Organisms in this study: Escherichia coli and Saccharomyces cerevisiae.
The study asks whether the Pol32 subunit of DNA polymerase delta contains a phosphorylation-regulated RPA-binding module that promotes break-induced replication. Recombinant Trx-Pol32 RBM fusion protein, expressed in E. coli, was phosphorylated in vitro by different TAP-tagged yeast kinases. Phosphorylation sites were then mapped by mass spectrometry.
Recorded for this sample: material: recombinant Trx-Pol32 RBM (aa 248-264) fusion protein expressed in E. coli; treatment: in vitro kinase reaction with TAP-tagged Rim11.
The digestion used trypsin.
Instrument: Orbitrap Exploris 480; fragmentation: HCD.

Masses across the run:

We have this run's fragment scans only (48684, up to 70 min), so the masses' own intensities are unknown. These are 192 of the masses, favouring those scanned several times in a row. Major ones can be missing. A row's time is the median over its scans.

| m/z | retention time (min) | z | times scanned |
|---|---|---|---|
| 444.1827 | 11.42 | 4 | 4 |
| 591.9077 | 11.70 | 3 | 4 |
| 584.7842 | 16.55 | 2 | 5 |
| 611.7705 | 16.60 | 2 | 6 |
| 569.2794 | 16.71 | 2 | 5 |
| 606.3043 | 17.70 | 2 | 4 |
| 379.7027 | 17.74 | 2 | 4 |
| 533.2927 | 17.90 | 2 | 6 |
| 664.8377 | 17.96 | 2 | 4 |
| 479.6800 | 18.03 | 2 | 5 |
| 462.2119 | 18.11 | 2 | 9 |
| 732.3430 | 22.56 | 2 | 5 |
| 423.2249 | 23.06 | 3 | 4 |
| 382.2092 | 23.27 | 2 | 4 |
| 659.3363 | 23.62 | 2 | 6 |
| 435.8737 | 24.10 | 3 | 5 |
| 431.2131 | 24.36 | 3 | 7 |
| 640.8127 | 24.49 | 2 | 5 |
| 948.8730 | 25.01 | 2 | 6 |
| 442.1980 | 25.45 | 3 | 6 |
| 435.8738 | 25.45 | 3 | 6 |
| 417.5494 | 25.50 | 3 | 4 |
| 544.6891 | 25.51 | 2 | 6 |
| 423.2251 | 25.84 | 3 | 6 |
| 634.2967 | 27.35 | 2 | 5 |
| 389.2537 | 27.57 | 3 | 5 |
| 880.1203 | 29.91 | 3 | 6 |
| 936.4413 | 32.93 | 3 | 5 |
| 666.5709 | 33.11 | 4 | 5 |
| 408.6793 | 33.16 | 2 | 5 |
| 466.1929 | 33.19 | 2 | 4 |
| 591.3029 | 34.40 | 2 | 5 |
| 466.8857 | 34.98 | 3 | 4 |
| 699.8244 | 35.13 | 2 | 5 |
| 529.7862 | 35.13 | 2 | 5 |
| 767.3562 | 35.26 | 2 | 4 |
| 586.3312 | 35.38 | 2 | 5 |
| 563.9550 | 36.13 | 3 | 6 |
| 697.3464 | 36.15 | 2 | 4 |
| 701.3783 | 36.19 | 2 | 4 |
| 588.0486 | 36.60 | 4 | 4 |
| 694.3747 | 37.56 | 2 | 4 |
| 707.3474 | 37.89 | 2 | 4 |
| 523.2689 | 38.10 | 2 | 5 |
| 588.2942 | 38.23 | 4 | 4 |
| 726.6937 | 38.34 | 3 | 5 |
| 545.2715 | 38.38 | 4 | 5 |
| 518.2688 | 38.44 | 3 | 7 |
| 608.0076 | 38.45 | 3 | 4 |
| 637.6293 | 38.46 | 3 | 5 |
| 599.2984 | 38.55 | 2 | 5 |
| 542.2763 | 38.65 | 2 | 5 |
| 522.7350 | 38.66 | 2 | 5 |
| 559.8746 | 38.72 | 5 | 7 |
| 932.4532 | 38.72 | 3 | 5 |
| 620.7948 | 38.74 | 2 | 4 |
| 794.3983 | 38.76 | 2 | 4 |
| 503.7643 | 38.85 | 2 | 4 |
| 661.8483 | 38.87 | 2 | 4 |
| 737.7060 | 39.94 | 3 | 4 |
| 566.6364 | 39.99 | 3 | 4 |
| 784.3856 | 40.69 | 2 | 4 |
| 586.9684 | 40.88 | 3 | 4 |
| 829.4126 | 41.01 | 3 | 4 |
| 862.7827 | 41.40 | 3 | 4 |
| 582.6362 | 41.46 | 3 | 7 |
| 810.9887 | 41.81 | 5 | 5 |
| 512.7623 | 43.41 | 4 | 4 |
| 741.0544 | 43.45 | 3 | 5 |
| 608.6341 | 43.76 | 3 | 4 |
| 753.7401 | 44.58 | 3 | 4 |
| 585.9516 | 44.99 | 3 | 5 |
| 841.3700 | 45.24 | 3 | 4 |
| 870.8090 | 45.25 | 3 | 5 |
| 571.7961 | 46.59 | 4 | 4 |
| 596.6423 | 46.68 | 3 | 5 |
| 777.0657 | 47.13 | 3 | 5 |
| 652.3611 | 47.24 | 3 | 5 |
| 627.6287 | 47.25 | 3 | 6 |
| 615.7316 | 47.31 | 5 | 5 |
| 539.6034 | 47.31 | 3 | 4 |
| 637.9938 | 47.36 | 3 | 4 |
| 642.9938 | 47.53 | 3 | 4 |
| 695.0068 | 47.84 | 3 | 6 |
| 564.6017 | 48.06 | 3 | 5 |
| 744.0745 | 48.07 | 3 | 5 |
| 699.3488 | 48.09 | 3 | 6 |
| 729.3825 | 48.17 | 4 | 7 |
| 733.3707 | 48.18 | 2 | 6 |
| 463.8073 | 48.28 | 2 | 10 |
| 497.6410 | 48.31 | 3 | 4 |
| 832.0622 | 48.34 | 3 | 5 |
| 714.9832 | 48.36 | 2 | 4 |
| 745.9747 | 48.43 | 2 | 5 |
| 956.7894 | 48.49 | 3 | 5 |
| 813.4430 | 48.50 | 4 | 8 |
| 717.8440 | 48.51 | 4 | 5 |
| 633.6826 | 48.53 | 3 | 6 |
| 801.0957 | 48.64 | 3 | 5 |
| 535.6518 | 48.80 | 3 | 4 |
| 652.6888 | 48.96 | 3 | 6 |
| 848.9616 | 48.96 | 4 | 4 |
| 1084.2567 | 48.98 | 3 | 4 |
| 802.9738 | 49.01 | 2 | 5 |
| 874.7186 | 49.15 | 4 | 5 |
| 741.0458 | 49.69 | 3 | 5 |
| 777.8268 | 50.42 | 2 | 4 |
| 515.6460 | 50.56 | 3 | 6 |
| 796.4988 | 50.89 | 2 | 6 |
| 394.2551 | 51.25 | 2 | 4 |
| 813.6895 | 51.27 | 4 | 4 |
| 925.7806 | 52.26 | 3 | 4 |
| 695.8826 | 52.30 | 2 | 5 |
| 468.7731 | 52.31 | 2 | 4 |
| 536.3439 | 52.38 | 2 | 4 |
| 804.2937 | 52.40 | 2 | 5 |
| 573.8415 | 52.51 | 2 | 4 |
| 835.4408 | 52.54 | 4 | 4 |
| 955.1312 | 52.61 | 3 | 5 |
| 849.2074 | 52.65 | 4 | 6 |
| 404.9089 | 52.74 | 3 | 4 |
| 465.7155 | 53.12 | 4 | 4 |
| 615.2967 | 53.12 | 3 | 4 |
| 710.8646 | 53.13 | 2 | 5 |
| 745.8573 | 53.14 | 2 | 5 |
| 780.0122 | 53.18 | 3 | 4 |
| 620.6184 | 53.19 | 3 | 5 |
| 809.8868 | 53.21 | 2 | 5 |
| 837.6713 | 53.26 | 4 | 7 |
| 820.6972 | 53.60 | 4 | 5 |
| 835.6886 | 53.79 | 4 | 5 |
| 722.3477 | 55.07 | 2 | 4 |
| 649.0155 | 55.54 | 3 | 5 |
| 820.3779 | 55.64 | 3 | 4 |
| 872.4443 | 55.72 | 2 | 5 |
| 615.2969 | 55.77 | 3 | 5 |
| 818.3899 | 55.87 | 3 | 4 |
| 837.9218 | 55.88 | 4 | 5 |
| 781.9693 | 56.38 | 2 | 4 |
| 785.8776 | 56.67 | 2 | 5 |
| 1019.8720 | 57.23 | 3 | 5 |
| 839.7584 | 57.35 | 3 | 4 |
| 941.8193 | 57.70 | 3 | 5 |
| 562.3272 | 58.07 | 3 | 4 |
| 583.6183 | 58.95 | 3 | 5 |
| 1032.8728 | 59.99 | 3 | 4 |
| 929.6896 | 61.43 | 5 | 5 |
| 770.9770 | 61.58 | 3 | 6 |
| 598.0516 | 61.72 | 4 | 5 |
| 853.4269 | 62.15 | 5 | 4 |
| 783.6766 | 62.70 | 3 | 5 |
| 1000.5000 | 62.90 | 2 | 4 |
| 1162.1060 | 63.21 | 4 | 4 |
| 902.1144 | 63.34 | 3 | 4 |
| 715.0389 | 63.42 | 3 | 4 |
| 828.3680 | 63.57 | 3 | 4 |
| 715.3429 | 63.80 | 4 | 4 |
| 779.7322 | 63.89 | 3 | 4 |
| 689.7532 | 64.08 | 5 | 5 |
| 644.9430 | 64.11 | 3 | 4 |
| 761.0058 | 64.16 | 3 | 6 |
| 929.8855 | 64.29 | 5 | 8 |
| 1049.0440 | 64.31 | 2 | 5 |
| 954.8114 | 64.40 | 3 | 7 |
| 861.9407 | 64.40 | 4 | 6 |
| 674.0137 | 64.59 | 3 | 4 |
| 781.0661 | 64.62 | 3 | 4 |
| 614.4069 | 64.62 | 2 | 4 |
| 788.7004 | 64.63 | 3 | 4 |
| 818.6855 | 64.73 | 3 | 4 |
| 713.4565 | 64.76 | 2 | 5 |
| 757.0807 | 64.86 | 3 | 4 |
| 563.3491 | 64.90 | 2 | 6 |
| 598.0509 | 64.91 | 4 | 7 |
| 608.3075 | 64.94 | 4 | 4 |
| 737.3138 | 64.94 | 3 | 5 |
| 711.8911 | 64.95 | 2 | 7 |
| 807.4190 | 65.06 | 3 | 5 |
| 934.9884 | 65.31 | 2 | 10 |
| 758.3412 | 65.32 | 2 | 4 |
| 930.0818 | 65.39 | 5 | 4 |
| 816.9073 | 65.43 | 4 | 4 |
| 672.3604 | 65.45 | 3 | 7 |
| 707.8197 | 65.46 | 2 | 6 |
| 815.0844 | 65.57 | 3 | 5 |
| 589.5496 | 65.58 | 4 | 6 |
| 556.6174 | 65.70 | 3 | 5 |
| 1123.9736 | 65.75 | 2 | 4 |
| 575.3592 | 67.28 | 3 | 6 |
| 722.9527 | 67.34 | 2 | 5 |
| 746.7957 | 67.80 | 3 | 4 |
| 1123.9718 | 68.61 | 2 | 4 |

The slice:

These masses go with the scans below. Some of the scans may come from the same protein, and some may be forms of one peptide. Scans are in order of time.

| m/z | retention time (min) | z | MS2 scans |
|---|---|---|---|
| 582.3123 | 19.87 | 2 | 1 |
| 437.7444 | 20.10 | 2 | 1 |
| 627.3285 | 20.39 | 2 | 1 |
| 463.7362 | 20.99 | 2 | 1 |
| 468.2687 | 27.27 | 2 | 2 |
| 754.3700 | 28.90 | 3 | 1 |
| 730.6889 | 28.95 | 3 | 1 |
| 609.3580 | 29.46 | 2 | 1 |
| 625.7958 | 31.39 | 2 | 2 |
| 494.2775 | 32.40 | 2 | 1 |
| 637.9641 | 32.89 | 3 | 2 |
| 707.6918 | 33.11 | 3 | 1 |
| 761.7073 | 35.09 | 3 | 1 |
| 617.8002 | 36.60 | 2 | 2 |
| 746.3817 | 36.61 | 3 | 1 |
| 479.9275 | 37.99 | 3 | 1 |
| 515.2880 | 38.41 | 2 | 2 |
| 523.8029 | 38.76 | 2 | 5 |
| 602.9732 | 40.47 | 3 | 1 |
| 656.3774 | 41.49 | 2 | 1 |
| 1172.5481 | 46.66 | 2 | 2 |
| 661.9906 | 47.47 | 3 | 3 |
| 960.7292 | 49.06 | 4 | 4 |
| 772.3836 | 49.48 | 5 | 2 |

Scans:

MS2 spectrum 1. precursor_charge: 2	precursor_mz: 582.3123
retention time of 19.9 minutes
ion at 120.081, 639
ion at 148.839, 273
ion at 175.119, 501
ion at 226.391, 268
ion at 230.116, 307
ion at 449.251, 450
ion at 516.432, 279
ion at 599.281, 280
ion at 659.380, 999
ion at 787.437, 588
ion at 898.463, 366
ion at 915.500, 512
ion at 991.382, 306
Ion assignments: 120.081 imm. F; 175.119 y1; 449.251 y8-H2O(2+); 659.380 y6; 787.437 y7; 898.463 y8-NH3; 915.500 y8
Match: FTQQGQVTVR - 90%
From: Aerobic respiration control sensor protein ArcB (arcB, P58363)

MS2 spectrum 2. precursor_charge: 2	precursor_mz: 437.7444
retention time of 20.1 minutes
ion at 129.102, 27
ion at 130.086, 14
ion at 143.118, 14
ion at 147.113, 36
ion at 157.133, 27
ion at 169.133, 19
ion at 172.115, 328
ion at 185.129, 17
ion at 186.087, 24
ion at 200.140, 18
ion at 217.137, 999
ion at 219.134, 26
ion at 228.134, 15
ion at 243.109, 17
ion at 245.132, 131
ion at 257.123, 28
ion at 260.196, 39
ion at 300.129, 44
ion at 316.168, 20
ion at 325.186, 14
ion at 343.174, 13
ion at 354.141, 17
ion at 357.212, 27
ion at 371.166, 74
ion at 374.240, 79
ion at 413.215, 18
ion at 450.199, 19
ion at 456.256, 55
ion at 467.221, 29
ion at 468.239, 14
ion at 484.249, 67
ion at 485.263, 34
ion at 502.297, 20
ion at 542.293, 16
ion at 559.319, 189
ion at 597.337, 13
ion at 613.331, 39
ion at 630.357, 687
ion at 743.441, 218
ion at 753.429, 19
Ion assignments: 129.102 y1-H2O; 130.086 y1-NH3; 147.113 y1; 157.133 internal LA-CO; 185.129 internal LA; 186.087 internal GQ; 200.140 internal NL-CO; 217.137 a2; 228.134 internal NL; 243.109 internal QN; 245.132 b2; 257.123 internal AGQ; 260.196 y2; 300.129 internal GQN; 316.168 b3; 357.212 y3-NH3; 371.166 internal AGQN; 374.240 y3; 413.215 internal GQNL; 502.297 y4; 542.293 y5-NH3; 559.319 y5; 613.331 y6-NH3; 630.357 y6; 743.441 y7
Match: MLAGQNLK - 99%
From: FKBP-type peptidyl-prolyl cis-trans isomerase SlyD (slyD, P0A9L1)

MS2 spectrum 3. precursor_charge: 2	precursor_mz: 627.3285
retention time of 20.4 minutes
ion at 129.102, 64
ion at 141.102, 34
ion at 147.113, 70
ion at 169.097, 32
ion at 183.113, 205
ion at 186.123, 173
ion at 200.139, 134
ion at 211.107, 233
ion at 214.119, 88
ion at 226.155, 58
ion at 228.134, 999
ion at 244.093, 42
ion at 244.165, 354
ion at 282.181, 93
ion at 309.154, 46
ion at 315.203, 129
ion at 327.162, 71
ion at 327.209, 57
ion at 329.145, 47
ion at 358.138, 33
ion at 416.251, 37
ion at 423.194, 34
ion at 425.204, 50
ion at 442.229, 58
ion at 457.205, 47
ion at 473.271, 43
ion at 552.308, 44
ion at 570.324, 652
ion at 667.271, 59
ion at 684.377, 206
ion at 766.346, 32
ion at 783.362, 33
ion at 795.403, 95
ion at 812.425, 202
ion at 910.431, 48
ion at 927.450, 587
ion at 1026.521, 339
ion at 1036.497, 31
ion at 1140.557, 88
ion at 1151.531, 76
Ion assignments: 129.102 y1-H2O; 141.102 internal AP-CO; 147.113 y1; 169.097 internal AP; 186.123 internal NV-CO; 200.139 a2; 211.107 b2-NH3; 214.119 internal NV; 226.155 y2-H2O; 228.134 b2; 244.093 internal DQ; 244.165 y2; 315.203 y3; 329.145 internal NVD; 358.138 internal DQN; 416.251 y4; 425.204 b4-NH3; 442.229 b4; 457.205 internal NVDQ; 473.271 y5; 552.308 y6-H2O; 570.324 y6; 795.403 y8-NH3; 812.425 y8; 910.431 y9-NH3; 927.450 y9; 1026.521 y10; 1140.557 y11
Match: LNVDQNPGTAPK - 75%

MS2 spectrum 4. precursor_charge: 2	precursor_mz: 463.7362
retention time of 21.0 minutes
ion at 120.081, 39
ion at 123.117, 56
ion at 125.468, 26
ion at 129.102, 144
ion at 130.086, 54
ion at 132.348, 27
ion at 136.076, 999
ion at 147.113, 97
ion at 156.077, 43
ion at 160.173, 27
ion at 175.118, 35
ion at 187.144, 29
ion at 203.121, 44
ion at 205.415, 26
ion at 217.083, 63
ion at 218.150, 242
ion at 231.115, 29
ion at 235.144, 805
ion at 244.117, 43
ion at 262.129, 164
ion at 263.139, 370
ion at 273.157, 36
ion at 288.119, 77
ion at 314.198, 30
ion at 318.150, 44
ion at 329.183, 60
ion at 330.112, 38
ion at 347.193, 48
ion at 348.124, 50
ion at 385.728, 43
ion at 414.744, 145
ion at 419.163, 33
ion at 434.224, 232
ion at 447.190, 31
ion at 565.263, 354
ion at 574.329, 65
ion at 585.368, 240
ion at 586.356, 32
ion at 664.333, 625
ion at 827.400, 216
Ion assignments: 129.102 y1-H2O; 130.086 y1-NH3; 136.076 imm. Y; 147.113 y1; 203.121 internal VM-CO; 217.083 internal SE; 218.150 y2; 231.115 internal VM; 235.144 a2; 263.139 b2; 288.119 internal SEA; 318.150 internal VMS; 329.183 y3-H2O; 330.112 internal MSE-H2O; 347.193 y3; 348.124 internal MSE; 434.224 y4; 447.190 internal VMSE; 565.263 y5; 664.333 y6; 827.400 y7
Match: VYVMSEAK - 99%
From: Multidrug efflux pump subunit AcrB (acrB, P31224)

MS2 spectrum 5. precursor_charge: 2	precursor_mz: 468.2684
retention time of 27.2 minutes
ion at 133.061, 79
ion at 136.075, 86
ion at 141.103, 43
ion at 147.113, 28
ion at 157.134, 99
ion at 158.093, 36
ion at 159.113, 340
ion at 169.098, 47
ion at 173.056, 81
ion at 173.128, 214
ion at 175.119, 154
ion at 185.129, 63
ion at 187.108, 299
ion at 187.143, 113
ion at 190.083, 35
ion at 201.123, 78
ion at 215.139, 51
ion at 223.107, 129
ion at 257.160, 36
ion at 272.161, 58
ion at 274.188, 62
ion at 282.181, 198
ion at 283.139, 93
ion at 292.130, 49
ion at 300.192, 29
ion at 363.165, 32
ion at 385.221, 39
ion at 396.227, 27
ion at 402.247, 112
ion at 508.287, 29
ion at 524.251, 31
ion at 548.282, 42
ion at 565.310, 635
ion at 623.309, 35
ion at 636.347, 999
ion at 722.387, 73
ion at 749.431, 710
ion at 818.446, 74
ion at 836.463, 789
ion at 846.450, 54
Ion assignments: 136.075 imm. Y; 157.134 internal LA-CO; 158.093 y1-NH3; 159.113 a2; 169.098 b2-H2O; 173.128 internal SL-CO; 175.119 y1; 185.129 internal LA; 187.108 b2; 201.123 internal SL; 257.160 y2-NH3; 272.161 internal SLA; 274.188 y2; 282.181 b3-H2O; 292.130 internal YQ; 300.192 b3; 363.165 internal AYQ; 385.221 y3-NH3; 402.247 y3; 548.282 y4-NH3; 565.310 y4; 636.347 y5; 749.431 y6; 818.446 y7-H2O; 836.463 y7
Match: VSLAYQVR - 99%
From: FKBP-type peptidyl-prolyl cis-trans isomerase SlyD (slyD, P0A9L1)

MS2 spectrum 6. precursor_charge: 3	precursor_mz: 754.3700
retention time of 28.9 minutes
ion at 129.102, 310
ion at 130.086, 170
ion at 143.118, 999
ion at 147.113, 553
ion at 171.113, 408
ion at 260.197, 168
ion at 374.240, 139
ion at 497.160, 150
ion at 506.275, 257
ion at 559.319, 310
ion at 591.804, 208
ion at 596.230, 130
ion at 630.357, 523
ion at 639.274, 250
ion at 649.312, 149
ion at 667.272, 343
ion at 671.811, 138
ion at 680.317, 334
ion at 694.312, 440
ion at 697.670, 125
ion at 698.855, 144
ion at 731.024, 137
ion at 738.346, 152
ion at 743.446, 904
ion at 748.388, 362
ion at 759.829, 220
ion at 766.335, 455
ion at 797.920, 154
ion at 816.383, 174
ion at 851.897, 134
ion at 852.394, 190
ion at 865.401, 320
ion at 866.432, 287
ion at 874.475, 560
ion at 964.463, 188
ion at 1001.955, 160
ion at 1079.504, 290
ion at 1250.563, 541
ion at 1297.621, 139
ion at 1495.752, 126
Relative to scan 2, the neutral mass is about 1386.61 Da heavier. Shared peaks include that scan's y1, y2, y3, y5, y6 and y7.
Ion assignments: 129.102 y1-H2O; 130.086 y1-NH3; 143.118 a2; 147.113 y1; 171.113 b2; 260.197 y2; 374.240 y3; 497.160 internal EDDH; 506.275 y9(2+); 559.319 y5; 591.804 y11(2+); 630.357 y6; 639.274 a6; 649.312 y12(2+); 667.272 b6; 694.312 b13(2+); 697.670 y19(3+); 698.855 y13(2+); 738.346 a7; 743.446 y7; 748.388 y14(2+); 759.829 b14(2+); 766.335 b7; 797.920 y15(2+); 816.383 b15(2+); 851.897 b16(2+); 852.394 b16(2+) iso1; 865.401 b8; 874.475 y8; 964.463 b9; 1079.504 b10; 1250.563 b12; 1297.621 y12; 1495.752 y14
Match: AVEDDHVVVDGNHMLAGQNLK - 99%
From: FKBP-type peptidyl-prolyl cis-trans isomerase SlyD (slyD, P0A9L1)

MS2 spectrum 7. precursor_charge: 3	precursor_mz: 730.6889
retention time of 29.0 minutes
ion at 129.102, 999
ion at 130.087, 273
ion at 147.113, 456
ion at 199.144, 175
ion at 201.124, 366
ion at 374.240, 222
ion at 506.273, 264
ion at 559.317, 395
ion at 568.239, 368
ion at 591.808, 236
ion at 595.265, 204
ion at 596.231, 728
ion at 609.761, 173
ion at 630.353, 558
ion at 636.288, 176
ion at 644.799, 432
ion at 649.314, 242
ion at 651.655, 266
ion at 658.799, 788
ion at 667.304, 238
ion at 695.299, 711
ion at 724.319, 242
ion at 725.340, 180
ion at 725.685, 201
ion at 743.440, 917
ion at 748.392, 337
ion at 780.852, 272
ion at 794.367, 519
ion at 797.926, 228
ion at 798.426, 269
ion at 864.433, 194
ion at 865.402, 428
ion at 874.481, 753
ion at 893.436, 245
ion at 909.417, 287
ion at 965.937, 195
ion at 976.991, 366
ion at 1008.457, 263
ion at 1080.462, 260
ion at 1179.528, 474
Against scan 6, this peptide measures about 71.04 Da lighter. Recurring here: that scan's y6, y7, y8, y9(2+), y11(2+), y12(2+), y14(2+) and y15(2+). Shifted by that mass: that scan's b6 to 596.231 (b5 here), b7 to 695.299 (b6 here), b8 to 794.367 (b7 here), b9 to 893.436 (b8 here), b10 to 1008.457 (b9 here).
Ion assignments: 129.102 y1-H2O; 130.087 y1-NH3; 147.113 y1; 199.144 internal VV; 201.124 a2; 374.240 y3; 506.273 y9(2+); 559.317 y5; 568.239 a5; 591.808 y11(2+); 596.231 b5; 630.353 y6; 649.314 y12(2+); 658.799 b12(2+); 667.304 a6; 695.299 b6; 724.319 b13(2+); 743.440 y7; 748.392 y14(2+); 780.852 b14(2+); 794.367 b7; 797.926 y15(2+); 798.426 y15(2+) iso1; 874.481 y8; 893.436 b8; 965.937 b18(2+); 1008.457 b9; 1179.528 b11
Match: VEDDHVVVDGNHMLAGQNLK - 99%
From: FKBP-type peptidyl-prolyl cis-trans isomerase SlyD (slyD, P0A9L1)

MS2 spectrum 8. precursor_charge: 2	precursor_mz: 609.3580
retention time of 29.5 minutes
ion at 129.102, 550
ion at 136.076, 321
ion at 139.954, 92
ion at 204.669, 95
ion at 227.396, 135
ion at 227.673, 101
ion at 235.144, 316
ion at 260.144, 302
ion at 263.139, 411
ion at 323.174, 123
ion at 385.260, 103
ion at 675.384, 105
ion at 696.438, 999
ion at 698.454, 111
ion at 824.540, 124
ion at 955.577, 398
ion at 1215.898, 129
Ion assignments: 136.076 imm. Y; 235.144 a2; 260.144 internal MK; 263.139 b2; 385.260 y3; 696.438 y6; 824.540 y7; 955.577 y8
Match: YVMKPTLPIR - 90%
From: Chain length determinant protein (wzzB, A0A0H3JIB9)

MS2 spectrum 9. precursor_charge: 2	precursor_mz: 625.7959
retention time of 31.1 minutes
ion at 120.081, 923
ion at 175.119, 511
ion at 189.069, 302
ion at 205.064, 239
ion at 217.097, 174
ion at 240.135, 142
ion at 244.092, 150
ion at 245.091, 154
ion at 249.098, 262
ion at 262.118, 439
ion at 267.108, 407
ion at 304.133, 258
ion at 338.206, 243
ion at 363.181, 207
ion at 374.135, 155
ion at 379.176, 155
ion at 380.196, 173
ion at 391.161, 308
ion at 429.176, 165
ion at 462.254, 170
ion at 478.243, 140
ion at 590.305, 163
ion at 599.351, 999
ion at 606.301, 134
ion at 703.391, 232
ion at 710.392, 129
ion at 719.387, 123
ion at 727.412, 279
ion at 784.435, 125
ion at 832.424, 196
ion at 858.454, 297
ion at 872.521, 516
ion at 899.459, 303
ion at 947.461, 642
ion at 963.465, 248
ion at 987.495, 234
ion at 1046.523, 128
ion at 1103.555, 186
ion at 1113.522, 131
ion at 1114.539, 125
Ion assignments: 175.119 y1; 205.064 b2; 240.135 b3-CH4SO; 304.133 b3; 363.181 y3; 462.254 y4; 590.305 y5; 703.391 y6; 947.461 y8; 1046.523 y9; 1103.555 y10
Match: M[Oxidation]GVDELQVGMR - 99%
From: FKBP-type peptidyl-prolyl cis-trans isomerase SlyD (slyD, P0A9L1)

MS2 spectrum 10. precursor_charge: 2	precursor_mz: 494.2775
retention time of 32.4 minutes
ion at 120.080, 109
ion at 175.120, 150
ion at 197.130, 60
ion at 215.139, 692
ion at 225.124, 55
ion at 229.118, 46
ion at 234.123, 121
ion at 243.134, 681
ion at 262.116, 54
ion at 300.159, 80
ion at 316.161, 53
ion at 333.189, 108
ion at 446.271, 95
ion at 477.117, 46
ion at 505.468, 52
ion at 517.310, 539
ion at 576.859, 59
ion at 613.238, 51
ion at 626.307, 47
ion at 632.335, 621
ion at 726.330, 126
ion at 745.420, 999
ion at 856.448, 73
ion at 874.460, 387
Ion assignments: 175.120 y1; 215.139 a2; 225.124 b2-H2O; 229.118 internal ID; 243.134 b2; 316.161 y3-NH3; 333.189 y3; 446.271 y4; 517.310 y5; 632.335 y6; 745.420 y7; 856.448 y8-H2O; 874.460 y8
Match: IEIDALSAR - 99%
From: Fe(2+) transporter FeoB (feoB, Q8XED4)

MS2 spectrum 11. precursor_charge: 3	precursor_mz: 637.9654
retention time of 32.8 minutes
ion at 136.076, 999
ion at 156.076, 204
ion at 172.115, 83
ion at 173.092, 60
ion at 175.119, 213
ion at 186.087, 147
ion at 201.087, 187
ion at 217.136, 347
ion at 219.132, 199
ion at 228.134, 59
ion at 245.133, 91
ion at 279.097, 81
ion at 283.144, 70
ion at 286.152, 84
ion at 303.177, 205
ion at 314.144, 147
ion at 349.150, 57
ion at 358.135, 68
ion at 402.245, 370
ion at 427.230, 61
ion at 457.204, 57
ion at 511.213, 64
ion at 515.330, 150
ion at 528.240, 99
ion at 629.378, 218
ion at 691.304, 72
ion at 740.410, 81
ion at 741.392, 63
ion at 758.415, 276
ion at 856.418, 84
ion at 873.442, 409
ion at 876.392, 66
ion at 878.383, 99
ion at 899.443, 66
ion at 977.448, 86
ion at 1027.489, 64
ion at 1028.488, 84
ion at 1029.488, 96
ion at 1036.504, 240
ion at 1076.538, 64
Ion assignments: 136.076 imm. Y; 175.119 y1; 186.087 internal AN; 228.134 b3; 279.097 internal YD; 286.152 y2-NH3; 303.177 y2; 349.150 internal YGQ; 358.135 internal GAND; 402.245 y3; 457.204 b5; 511.213 b6-NH3; 515.330 y4; 528.240 b6; 629.378 y5; 691.304 b7; 740.410 y6-H2O; 741.392 y6-NH3; 758.415 y6; 856.418 y7-NH3; 873.442 y7; 876.392 b9; 1036.504 y8
Match: VGANDAYGQYDENLVQR - 99%
From: FKBP-type peptidyl-prolyl cis-trans isomerase SlyD (slyD, P0A9L1)

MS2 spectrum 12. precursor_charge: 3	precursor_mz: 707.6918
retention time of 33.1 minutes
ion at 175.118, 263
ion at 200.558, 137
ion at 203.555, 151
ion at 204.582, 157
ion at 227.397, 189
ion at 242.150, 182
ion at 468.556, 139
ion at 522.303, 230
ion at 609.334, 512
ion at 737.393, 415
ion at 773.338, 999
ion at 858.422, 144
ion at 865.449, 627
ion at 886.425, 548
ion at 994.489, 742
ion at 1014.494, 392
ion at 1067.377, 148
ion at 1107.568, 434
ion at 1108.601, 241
Ion assignments: 175.118 y1; 242.150 internal QI; 522.303 y4; 609.334 y5; 737.393 y6; 773.338 b6; 865.449 y7; 886.425 b7; 994.489 y8; 1107.568 y9
Match: EREETQIQLEQQSSFLR - 99%
From: Aerobic respiration control sensor protein ArcB (arcB, P58363)

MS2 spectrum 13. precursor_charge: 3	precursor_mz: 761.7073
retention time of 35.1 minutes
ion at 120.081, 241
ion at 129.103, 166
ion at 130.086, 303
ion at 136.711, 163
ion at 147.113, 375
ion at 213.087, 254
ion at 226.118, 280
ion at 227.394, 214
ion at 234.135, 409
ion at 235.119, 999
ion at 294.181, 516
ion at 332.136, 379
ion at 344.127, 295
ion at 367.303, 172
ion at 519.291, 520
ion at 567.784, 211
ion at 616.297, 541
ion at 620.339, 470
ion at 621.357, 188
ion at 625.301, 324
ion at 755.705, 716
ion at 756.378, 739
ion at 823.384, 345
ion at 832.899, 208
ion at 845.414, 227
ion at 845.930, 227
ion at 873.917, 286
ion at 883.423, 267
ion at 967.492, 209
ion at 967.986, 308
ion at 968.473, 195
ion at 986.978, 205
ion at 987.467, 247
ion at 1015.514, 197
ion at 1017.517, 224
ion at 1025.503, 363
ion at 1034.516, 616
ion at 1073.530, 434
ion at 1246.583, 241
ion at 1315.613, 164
Ion assignments: 120.081 imm. F; 129.103 y1-H2O; 130.086 y1-NH3; 147.113 y1; 213.087 internal PD; 226.118 internal PQ; 235.119 b2; 294.181 y2; 332.136 b3-H2O; 344.127 internal PDM; 519.291 y4; 567.784 b10(2+); 616.297 b11-H2O(2+); 620.339 y5; 625.301 b11(2+); 755.705 prec-H2O(3+); 823.384 b15-H2O(2+); 845.414 y15(2+); 873.917 b16-H2O(2+); 967.492 y17(2+); 967.986 y17(2+) iso1; 1034.516 y9; 1073.530 y19(2+); 1246.583 y11
Match: HPDMLTSVRPN[Deamidated]GLEDTPQFK - 98%
From: Multidrug efflux pump subunit AcrB (acrB, P31224)

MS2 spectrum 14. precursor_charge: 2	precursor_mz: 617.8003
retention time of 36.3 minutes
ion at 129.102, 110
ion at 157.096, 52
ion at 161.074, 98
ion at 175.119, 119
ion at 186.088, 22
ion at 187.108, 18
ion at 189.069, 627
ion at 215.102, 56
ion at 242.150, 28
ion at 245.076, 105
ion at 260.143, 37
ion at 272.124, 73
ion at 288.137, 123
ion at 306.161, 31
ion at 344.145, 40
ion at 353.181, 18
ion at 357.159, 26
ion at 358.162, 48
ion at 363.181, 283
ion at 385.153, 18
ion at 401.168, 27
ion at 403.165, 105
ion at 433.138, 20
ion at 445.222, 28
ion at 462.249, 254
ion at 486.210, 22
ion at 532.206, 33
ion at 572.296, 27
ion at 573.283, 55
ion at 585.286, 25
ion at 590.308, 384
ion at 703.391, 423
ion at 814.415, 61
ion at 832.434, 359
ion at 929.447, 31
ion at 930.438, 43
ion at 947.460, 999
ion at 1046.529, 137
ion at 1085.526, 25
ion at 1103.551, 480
Compared with scan 9, this peptide measures about 15.99 Da lighter. The peaks in common include that scan's y1, y3, y4, y5, y6, y8, y9 and y10. Shifted by that mass: scan 9's b2 to 189.069, b3 to 288.137.
Ion assignments: 129.102 internal GV-CO; 157.096 internal GV; 161.074 a2; 175.119 y1; 187.108 internal VD-CO; 189.069 b2; 215.102 internal VD; 242.150 internal LQ; 245.076 internal DE; 260.143 a3; 272.124 internal GVD; 288.137 b3; 306.161 y2; 344.145 internal VDE; 358.162 internal DEL; 363.181 y3; 385.153 b4-H2O; 401.168 internal GVDE; 403.165 b4; 445.222 y4-NH3; 462.249 y4; 532.206 b5; 573.283 y5-NH3; 590.308 y5; 703.391 y6; 832.434 y7; 929.447 b9; 930.438 y8-NH3; 947.460 y8; 1046.529 y9; 1103.551 y10
Match: MGVDELQVGMR - 99%
From: FKBP-type peptidyl-prolyl cis-trans isomerase SlyD (slyD, P0A9L1)

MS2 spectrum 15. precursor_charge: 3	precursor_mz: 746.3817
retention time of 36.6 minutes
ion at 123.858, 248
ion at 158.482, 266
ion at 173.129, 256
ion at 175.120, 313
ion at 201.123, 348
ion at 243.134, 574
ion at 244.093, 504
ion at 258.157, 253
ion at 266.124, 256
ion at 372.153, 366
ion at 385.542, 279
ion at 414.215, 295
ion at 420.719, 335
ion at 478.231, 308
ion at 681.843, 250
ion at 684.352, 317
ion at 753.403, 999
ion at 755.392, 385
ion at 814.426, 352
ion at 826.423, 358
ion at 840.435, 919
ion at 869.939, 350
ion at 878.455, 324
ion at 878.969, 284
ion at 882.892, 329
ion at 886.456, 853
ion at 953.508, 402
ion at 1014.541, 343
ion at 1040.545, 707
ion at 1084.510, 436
Ion assignments: 173.129 internal LS-CO; 175.120 y1; 201.123 internal LS; 243.134 internal EL; 266.124 b2; 420.719 y8(2+); 478.231 b9(2+); 684.352 b6; 753.403 y7; 755.392 b7; 826.423 b8; 840.435 y8; 953.508 y9; 1040.545 y10; 1084.510 b10
Match: HQSFALAAEELSLSPSAVSHR - 99%
From: HTH-type transcriptional regulator DsdC (dsdC, P46068)

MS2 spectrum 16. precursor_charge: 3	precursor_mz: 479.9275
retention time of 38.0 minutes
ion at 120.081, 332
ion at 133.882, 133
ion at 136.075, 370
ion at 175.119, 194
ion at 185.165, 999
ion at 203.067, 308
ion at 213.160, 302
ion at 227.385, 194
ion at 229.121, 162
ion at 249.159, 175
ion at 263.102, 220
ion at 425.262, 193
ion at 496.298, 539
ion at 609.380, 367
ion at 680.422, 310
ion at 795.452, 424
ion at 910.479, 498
Ion assignments: 175.119 y1; 185.165 a2; 203.067 internal SD; 213.160 b2; 229.121 internal DL; 425.262 y3; 496.298 y4; 609.380 y5; 680.422 y6; 795.452 y7; 910.479 y8
Match: IVSDLDDAIAHIR - 99%
From: Gamma-glutamyl phosphate reductase (proA, Q8X7N4)

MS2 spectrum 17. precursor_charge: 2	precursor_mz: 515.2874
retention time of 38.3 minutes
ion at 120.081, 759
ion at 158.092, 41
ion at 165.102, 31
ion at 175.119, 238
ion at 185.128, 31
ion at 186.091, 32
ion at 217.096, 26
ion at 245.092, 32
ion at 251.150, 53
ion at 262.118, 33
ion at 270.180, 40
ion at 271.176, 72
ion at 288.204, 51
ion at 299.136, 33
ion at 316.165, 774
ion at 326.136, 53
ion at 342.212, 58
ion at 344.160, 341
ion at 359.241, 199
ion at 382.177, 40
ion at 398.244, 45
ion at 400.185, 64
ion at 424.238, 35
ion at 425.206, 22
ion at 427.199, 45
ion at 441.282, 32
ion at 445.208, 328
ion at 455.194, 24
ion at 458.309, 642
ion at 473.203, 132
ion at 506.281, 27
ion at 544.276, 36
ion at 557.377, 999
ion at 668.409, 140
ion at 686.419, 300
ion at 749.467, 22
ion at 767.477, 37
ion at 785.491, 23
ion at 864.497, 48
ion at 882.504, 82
Ion assignments: 120.081 imm. F; 158.092 y1-NH3; 175.119 y1; 185.128 internal AI; 217.096 a2; 245.092 b2; 270.180 internal VVA; 271.176 y2-NH3; 288.204 y2; 316.165 a3; 326.136 internal N[Ammonia-loss]VE; 342.212 y3-NH3; 344.160 b3; 359.241 y3; 425.206 internal N[Ammonia-loss]VEV; 441.282 y4-NH3; 445.208 a4; 455.194 b4-H2O; 458.309 y4; 473.203 b4; 506.281 prec-H2O(2+); 557.377 y5; 668.409 y6-H2O; 686.419 y6; 767.477 y7-H2O; 785.491 y7; 864.497 y8-H2O; 882.504 y8
Match: FN[Ammonia-loss]VEVVAIR - 75%
From: FKBP-type peptidyl-prolyl cis-trans isomerase SlyD (slyD, P0A9L1), if the peptide is right

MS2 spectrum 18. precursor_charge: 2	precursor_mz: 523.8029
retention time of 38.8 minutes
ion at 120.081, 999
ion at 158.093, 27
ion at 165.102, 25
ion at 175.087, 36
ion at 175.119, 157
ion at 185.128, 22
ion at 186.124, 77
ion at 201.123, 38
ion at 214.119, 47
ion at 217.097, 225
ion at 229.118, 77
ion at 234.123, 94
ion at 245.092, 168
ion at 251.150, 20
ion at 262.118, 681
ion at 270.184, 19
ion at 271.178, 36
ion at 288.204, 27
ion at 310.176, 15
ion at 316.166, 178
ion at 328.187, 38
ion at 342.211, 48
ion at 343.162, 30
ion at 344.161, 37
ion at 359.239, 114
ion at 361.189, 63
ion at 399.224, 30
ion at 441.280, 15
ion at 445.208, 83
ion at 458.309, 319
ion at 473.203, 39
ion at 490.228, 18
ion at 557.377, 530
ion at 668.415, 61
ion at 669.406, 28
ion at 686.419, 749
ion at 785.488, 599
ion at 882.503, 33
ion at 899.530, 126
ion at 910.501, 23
Ion assignments: 120.081 imm. F; 158.093 y1-NH3; 175.119 y1; 185.128 internal AI; 186.124 internal NV-CO; 201.123 internal VE-CO; 214.119 internal NV; 229.118 internal VE; 234.123 a2; 245.092 b2-NH3; 262.118 b2; 271.178 y2-NH3; 288.204 y2; 310.176 internal VEV-H2O; 328.187 internal VEV; 342.211 y3-NH3; 343.162 internal NVE; 344.161 b3-NH3; 359.239 y3; 361.189 b3; 399.224 internal EVVA; 441.280 y4-NH3; 458.309 y4; 473.203 b4-NH3; 490.228 b4; 557.377 y5; 668.415 y6-H2O; 686.419 y6; 785.488 y7; 882.503 y8-NH3; 899.530 y8
Match: FNVEVVAIR - 99%
From: FKBP-type peptidyl-prolyl cis-trans isomerase SlyD (slyD, P0A9L1)

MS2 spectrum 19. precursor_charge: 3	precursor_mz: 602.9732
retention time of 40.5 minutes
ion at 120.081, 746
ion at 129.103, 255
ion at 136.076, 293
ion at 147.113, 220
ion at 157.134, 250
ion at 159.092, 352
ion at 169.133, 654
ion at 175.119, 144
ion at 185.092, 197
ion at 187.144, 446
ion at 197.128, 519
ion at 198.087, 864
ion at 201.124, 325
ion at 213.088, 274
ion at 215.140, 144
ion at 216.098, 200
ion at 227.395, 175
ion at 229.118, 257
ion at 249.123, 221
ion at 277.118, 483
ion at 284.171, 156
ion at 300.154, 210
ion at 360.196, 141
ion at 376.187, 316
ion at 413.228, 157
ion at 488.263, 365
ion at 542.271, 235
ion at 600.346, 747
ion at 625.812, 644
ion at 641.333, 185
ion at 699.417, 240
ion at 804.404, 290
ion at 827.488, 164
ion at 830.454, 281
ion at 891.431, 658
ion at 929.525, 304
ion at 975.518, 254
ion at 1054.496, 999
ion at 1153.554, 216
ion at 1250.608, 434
Ion assignments: 136.076 imm. Y; 175.119 y1; 198.087 b3-H2O; 216.098 b3; 300.154 internal AID; 413.228 y3; 542.271 y4; 625.812 y10(2+); 641.333 y5; 804.404 y6; 891.431 y7; 1054.496 y8; 1153.554 y9; 1250.608 y10
Match: GSAIDLPVYSYVEHTR - 99%
From: Uridine kinase (udk, P0A8F6)

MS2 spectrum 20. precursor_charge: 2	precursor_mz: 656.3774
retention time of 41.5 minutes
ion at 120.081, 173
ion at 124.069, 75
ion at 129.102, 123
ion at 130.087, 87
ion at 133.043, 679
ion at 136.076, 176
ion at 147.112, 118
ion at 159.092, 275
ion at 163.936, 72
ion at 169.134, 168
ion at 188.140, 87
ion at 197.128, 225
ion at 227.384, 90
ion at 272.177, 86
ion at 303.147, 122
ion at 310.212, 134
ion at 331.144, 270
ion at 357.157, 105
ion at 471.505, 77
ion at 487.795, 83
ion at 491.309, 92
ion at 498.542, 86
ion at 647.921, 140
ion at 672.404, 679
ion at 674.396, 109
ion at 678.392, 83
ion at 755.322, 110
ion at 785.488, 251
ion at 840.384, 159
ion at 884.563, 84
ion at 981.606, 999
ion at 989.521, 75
Ion assignments: 133.043 imm. C(cam); 169.134 internal PV-CO; 197.128 internal PV; 303.147 a3; 310.212 internal PVI; 331.144 b3; 357.157 internal C[Carbamidomethyl]PV; 491.309 y9(2+); 672.404 y6; 785.488 y7; 884.563 y8; 981.606 y9
Match: LGC[Carbamidomethyl]PVIPLVSTR - 90%
From: Fe(2+) transporter FeoB (feoB, Q8XED4)

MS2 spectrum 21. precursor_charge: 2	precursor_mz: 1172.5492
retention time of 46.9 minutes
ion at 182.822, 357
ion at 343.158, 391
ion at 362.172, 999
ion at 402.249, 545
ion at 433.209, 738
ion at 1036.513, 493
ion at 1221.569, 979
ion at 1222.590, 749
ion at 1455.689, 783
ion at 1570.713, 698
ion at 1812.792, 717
Ion assignments: 362.172 b3; 402.249 y3; 433.209 b4; 1036.513 y8; 1221.569 y10; 1455.689 y12; 1570.713 y13; 1812.792 y16
Match: FDVAVGANDAYGQYDENLVQR - 90%
From: FKBP-type peptidyl-prolyl cis-trans isomerase SlyD (slyD, P0A9L1)

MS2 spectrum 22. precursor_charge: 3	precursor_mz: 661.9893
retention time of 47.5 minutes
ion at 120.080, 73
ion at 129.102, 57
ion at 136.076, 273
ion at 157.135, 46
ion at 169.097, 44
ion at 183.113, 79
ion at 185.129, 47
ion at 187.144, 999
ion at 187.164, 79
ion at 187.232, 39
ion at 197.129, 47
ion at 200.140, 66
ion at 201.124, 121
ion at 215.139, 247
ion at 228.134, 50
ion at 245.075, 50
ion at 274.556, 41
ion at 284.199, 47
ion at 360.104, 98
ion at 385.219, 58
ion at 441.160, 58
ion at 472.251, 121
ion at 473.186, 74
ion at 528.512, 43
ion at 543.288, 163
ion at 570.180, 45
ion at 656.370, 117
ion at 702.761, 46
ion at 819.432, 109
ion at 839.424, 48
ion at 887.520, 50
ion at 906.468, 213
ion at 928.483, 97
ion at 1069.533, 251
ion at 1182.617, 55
Ion assignments: 129.102 y1-H2O; 136.076 imm. Y; 157.135 internal IA-CO; 185.129 internal IA; 187.144 a2; 197.129 b2-H2O; 215.139 b2; 245.075 internal DE; 360.104 internal DDE; 385.219 y3; 472.251 y4; 473.186 internal DDEL; 543.288 y5; 656.370 y6; 819.432 y7; 906.468 y8; 1069.533 y9; 1182.617 y10
Match: TIEVDDELYSYIASHTK - 99%
From: Negative modulator of initiation of replication (seqA, P0AFY8)

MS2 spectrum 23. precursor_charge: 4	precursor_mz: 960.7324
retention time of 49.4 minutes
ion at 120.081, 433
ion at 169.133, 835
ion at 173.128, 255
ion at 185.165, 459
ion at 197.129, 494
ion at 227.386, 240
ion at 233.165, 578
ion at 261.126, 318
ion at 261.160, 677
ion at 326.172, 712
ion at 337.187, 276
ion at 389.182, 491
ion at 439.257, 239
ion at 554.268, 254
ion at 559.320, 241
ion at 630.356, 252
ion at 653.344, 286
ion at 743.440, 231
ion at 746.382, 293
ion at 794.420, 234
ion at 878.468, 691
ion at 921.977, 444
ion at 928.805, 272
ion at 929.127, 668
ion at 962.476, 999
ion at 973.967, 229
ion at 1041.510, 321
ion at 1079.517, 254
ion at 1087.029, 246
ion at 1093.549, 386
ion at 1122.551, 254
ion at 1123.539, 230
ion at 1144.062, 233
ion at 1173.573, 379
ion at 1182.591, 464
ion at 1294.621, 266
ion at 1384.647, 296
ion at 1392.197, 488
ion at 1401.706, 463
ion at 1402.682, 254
Ion assignments: nothing assigned
Match: unidentified

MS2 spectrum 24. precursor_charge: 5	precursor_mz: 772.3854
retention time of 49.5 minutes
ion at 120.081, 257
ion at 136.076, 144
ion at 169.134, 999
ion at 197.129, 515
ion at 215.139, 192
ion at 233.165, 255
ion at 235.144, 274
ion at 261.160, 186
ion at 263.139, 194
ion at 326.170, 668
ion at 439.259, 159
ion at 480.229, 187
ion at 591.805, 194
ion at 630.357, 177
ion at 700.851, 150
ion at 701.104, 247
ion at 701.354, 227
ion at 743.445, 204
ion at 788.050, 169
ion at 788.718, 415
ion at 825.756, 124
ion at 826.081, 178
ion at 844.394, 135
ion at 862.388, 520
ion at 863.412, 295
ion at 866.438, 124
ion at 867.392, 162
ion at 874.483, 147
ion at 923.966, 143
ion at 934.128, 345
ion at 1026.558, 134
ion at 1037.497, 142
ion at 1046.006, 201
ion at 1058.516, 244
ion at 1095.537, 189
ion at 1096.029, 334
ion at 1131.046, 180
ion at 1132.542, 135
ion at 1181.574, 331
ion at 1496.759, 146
Relative to scan 6, this peptide measures about 1596.80 Da heavier. The peaks in common include scan 6's y6, y7, y8 and y11(2+).
Ion assignments: 120.081 imm. F; 169.134 internal PV-CO; 197.129 internal PV; 215.139 internal IT; 233.165 a2; 261.160 b2; 326.170 internal PVE; 591.805 y11(2+); 630.357 y6; 743.445 y7; 788.050 y22(3+); 825.756 y23(3+); 844.394 b8-H2O; 862.388 b8; 866.438 y16(2+); 874.483 y8; 923.966 y17(2+); 934.128 y26(3+); 1037.497 y19-NH3(2+); 1046.006 y19(2+); 1058.516 b10; 1095.537 y20(2+); 1096.029 y20(2+) iso1; 1131.046 y21(2+); 1132.542 b21(2+); 1181.574 y22(2+); 1496.759 b14
Match: FLAETDQGPVPVEITAVEDDHVVVDGNHMLAGQNLK - 90%
From: FKBP-type peptidyl-prolyl cis-trans isomerase SlyD (slyD, P0A9L1)

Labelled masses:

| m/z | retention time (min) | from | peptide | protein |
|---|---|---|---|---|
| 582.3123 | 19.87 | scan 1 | FTQQGQVTVR | arcB |
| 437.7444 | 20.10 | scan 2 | MLAGQNLK | slyD |
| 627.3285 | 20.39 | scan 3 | LNVDQNPGTAPK (uncertain) | - |
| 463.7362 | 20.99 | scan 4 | VYVMSEAK | acrB |
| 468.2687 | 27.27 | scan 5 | VSLAYQVR | slyD |
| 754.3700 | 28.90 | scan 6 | AVEDDHVVVDGNHMLAGQNLK | slyD |
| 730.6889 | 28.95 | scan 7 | VEDDHVVVDGNHMLAGQNLK | slyD |
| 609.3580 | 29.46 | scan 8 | YVMKPTLPIR | wzzB |
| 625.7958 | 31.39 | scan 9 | M[Oxidation]GVDELQVGMR | slyD |
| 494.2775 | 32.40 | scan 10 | IEIDALSAR | feoB |
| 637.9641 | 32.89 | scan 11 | VGANDAYGQYDENLVQR | slyD |
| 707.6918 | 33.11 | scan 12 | EREETQIQLEQQSSFLR | arcB |
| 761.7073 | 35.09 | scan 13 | HPDMLTSVRPN[Deamidated]GLEDTPQFK | acrB |
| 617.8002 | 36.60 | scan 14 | MGVDELQVGMR | slyD |
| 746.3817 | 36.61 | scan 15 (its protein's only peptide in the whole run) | HQSFALAAEELSLSPSAVSHR | dsdC (rests on one peptide) |
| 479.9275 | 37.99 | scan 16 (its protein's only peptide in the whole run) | IVSDLDDAIAHIR | proA (rests on one peptide) |
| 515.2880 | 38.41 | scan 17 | FN[Ammonia-loss]VEVVAIR (uncertain) | slyD, if the peptide is right |
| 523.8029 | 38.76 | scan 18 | FNVEVVAIR | slyD |
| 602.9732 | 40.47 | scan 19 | GSAIDLPVYSYVEHTR | udk |
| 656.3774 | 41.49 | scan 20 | LGC[Carbamidomethyl]PVIPLVSTR | feoB |
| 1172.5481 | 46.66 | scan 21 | FDVAVGANDAYGQYDENLVQR | slyD |
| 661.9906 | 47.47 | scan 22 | TIEVDDELYSYIASHTK | seqA |
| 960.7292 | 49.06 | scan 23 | no label | - |
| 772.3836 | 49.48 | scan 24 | FLAETDQGPVPVEITAVEDDHVVVDGNHMLAGQNLK | slyD |

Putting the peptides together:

- Scans 1 and 12: 2 peptides of Aerobic respiration control sensor protein ArcB (arcB, P58363). These scans cover residues 142-158 and 413-422 of its 778 residues.
- Scans 2, 5, 6, 7, 9, 11, 14, 18, 21 and 24: 9 peptides of FKBP-type peptidyl-prolyl cis-trans isomerase SlyD (slyD, P0A9L1). These scans cover residues 9-16, 58-78 and 85-140 of its 196 residues. Scan 17 may belong here too.
- Scans 4 and 13: 2 peptides of Multidrug efflux pump subunit AcrB (acrB, P31224). These scans cover residues 709-728 and 771-778 of its 1049 residues.
- Scans 10 and 20: 2 peptides of Fe(2+) transporter FeoB (feoB, Q8XED4). These scans cover residues 132-152 of its 773 residues.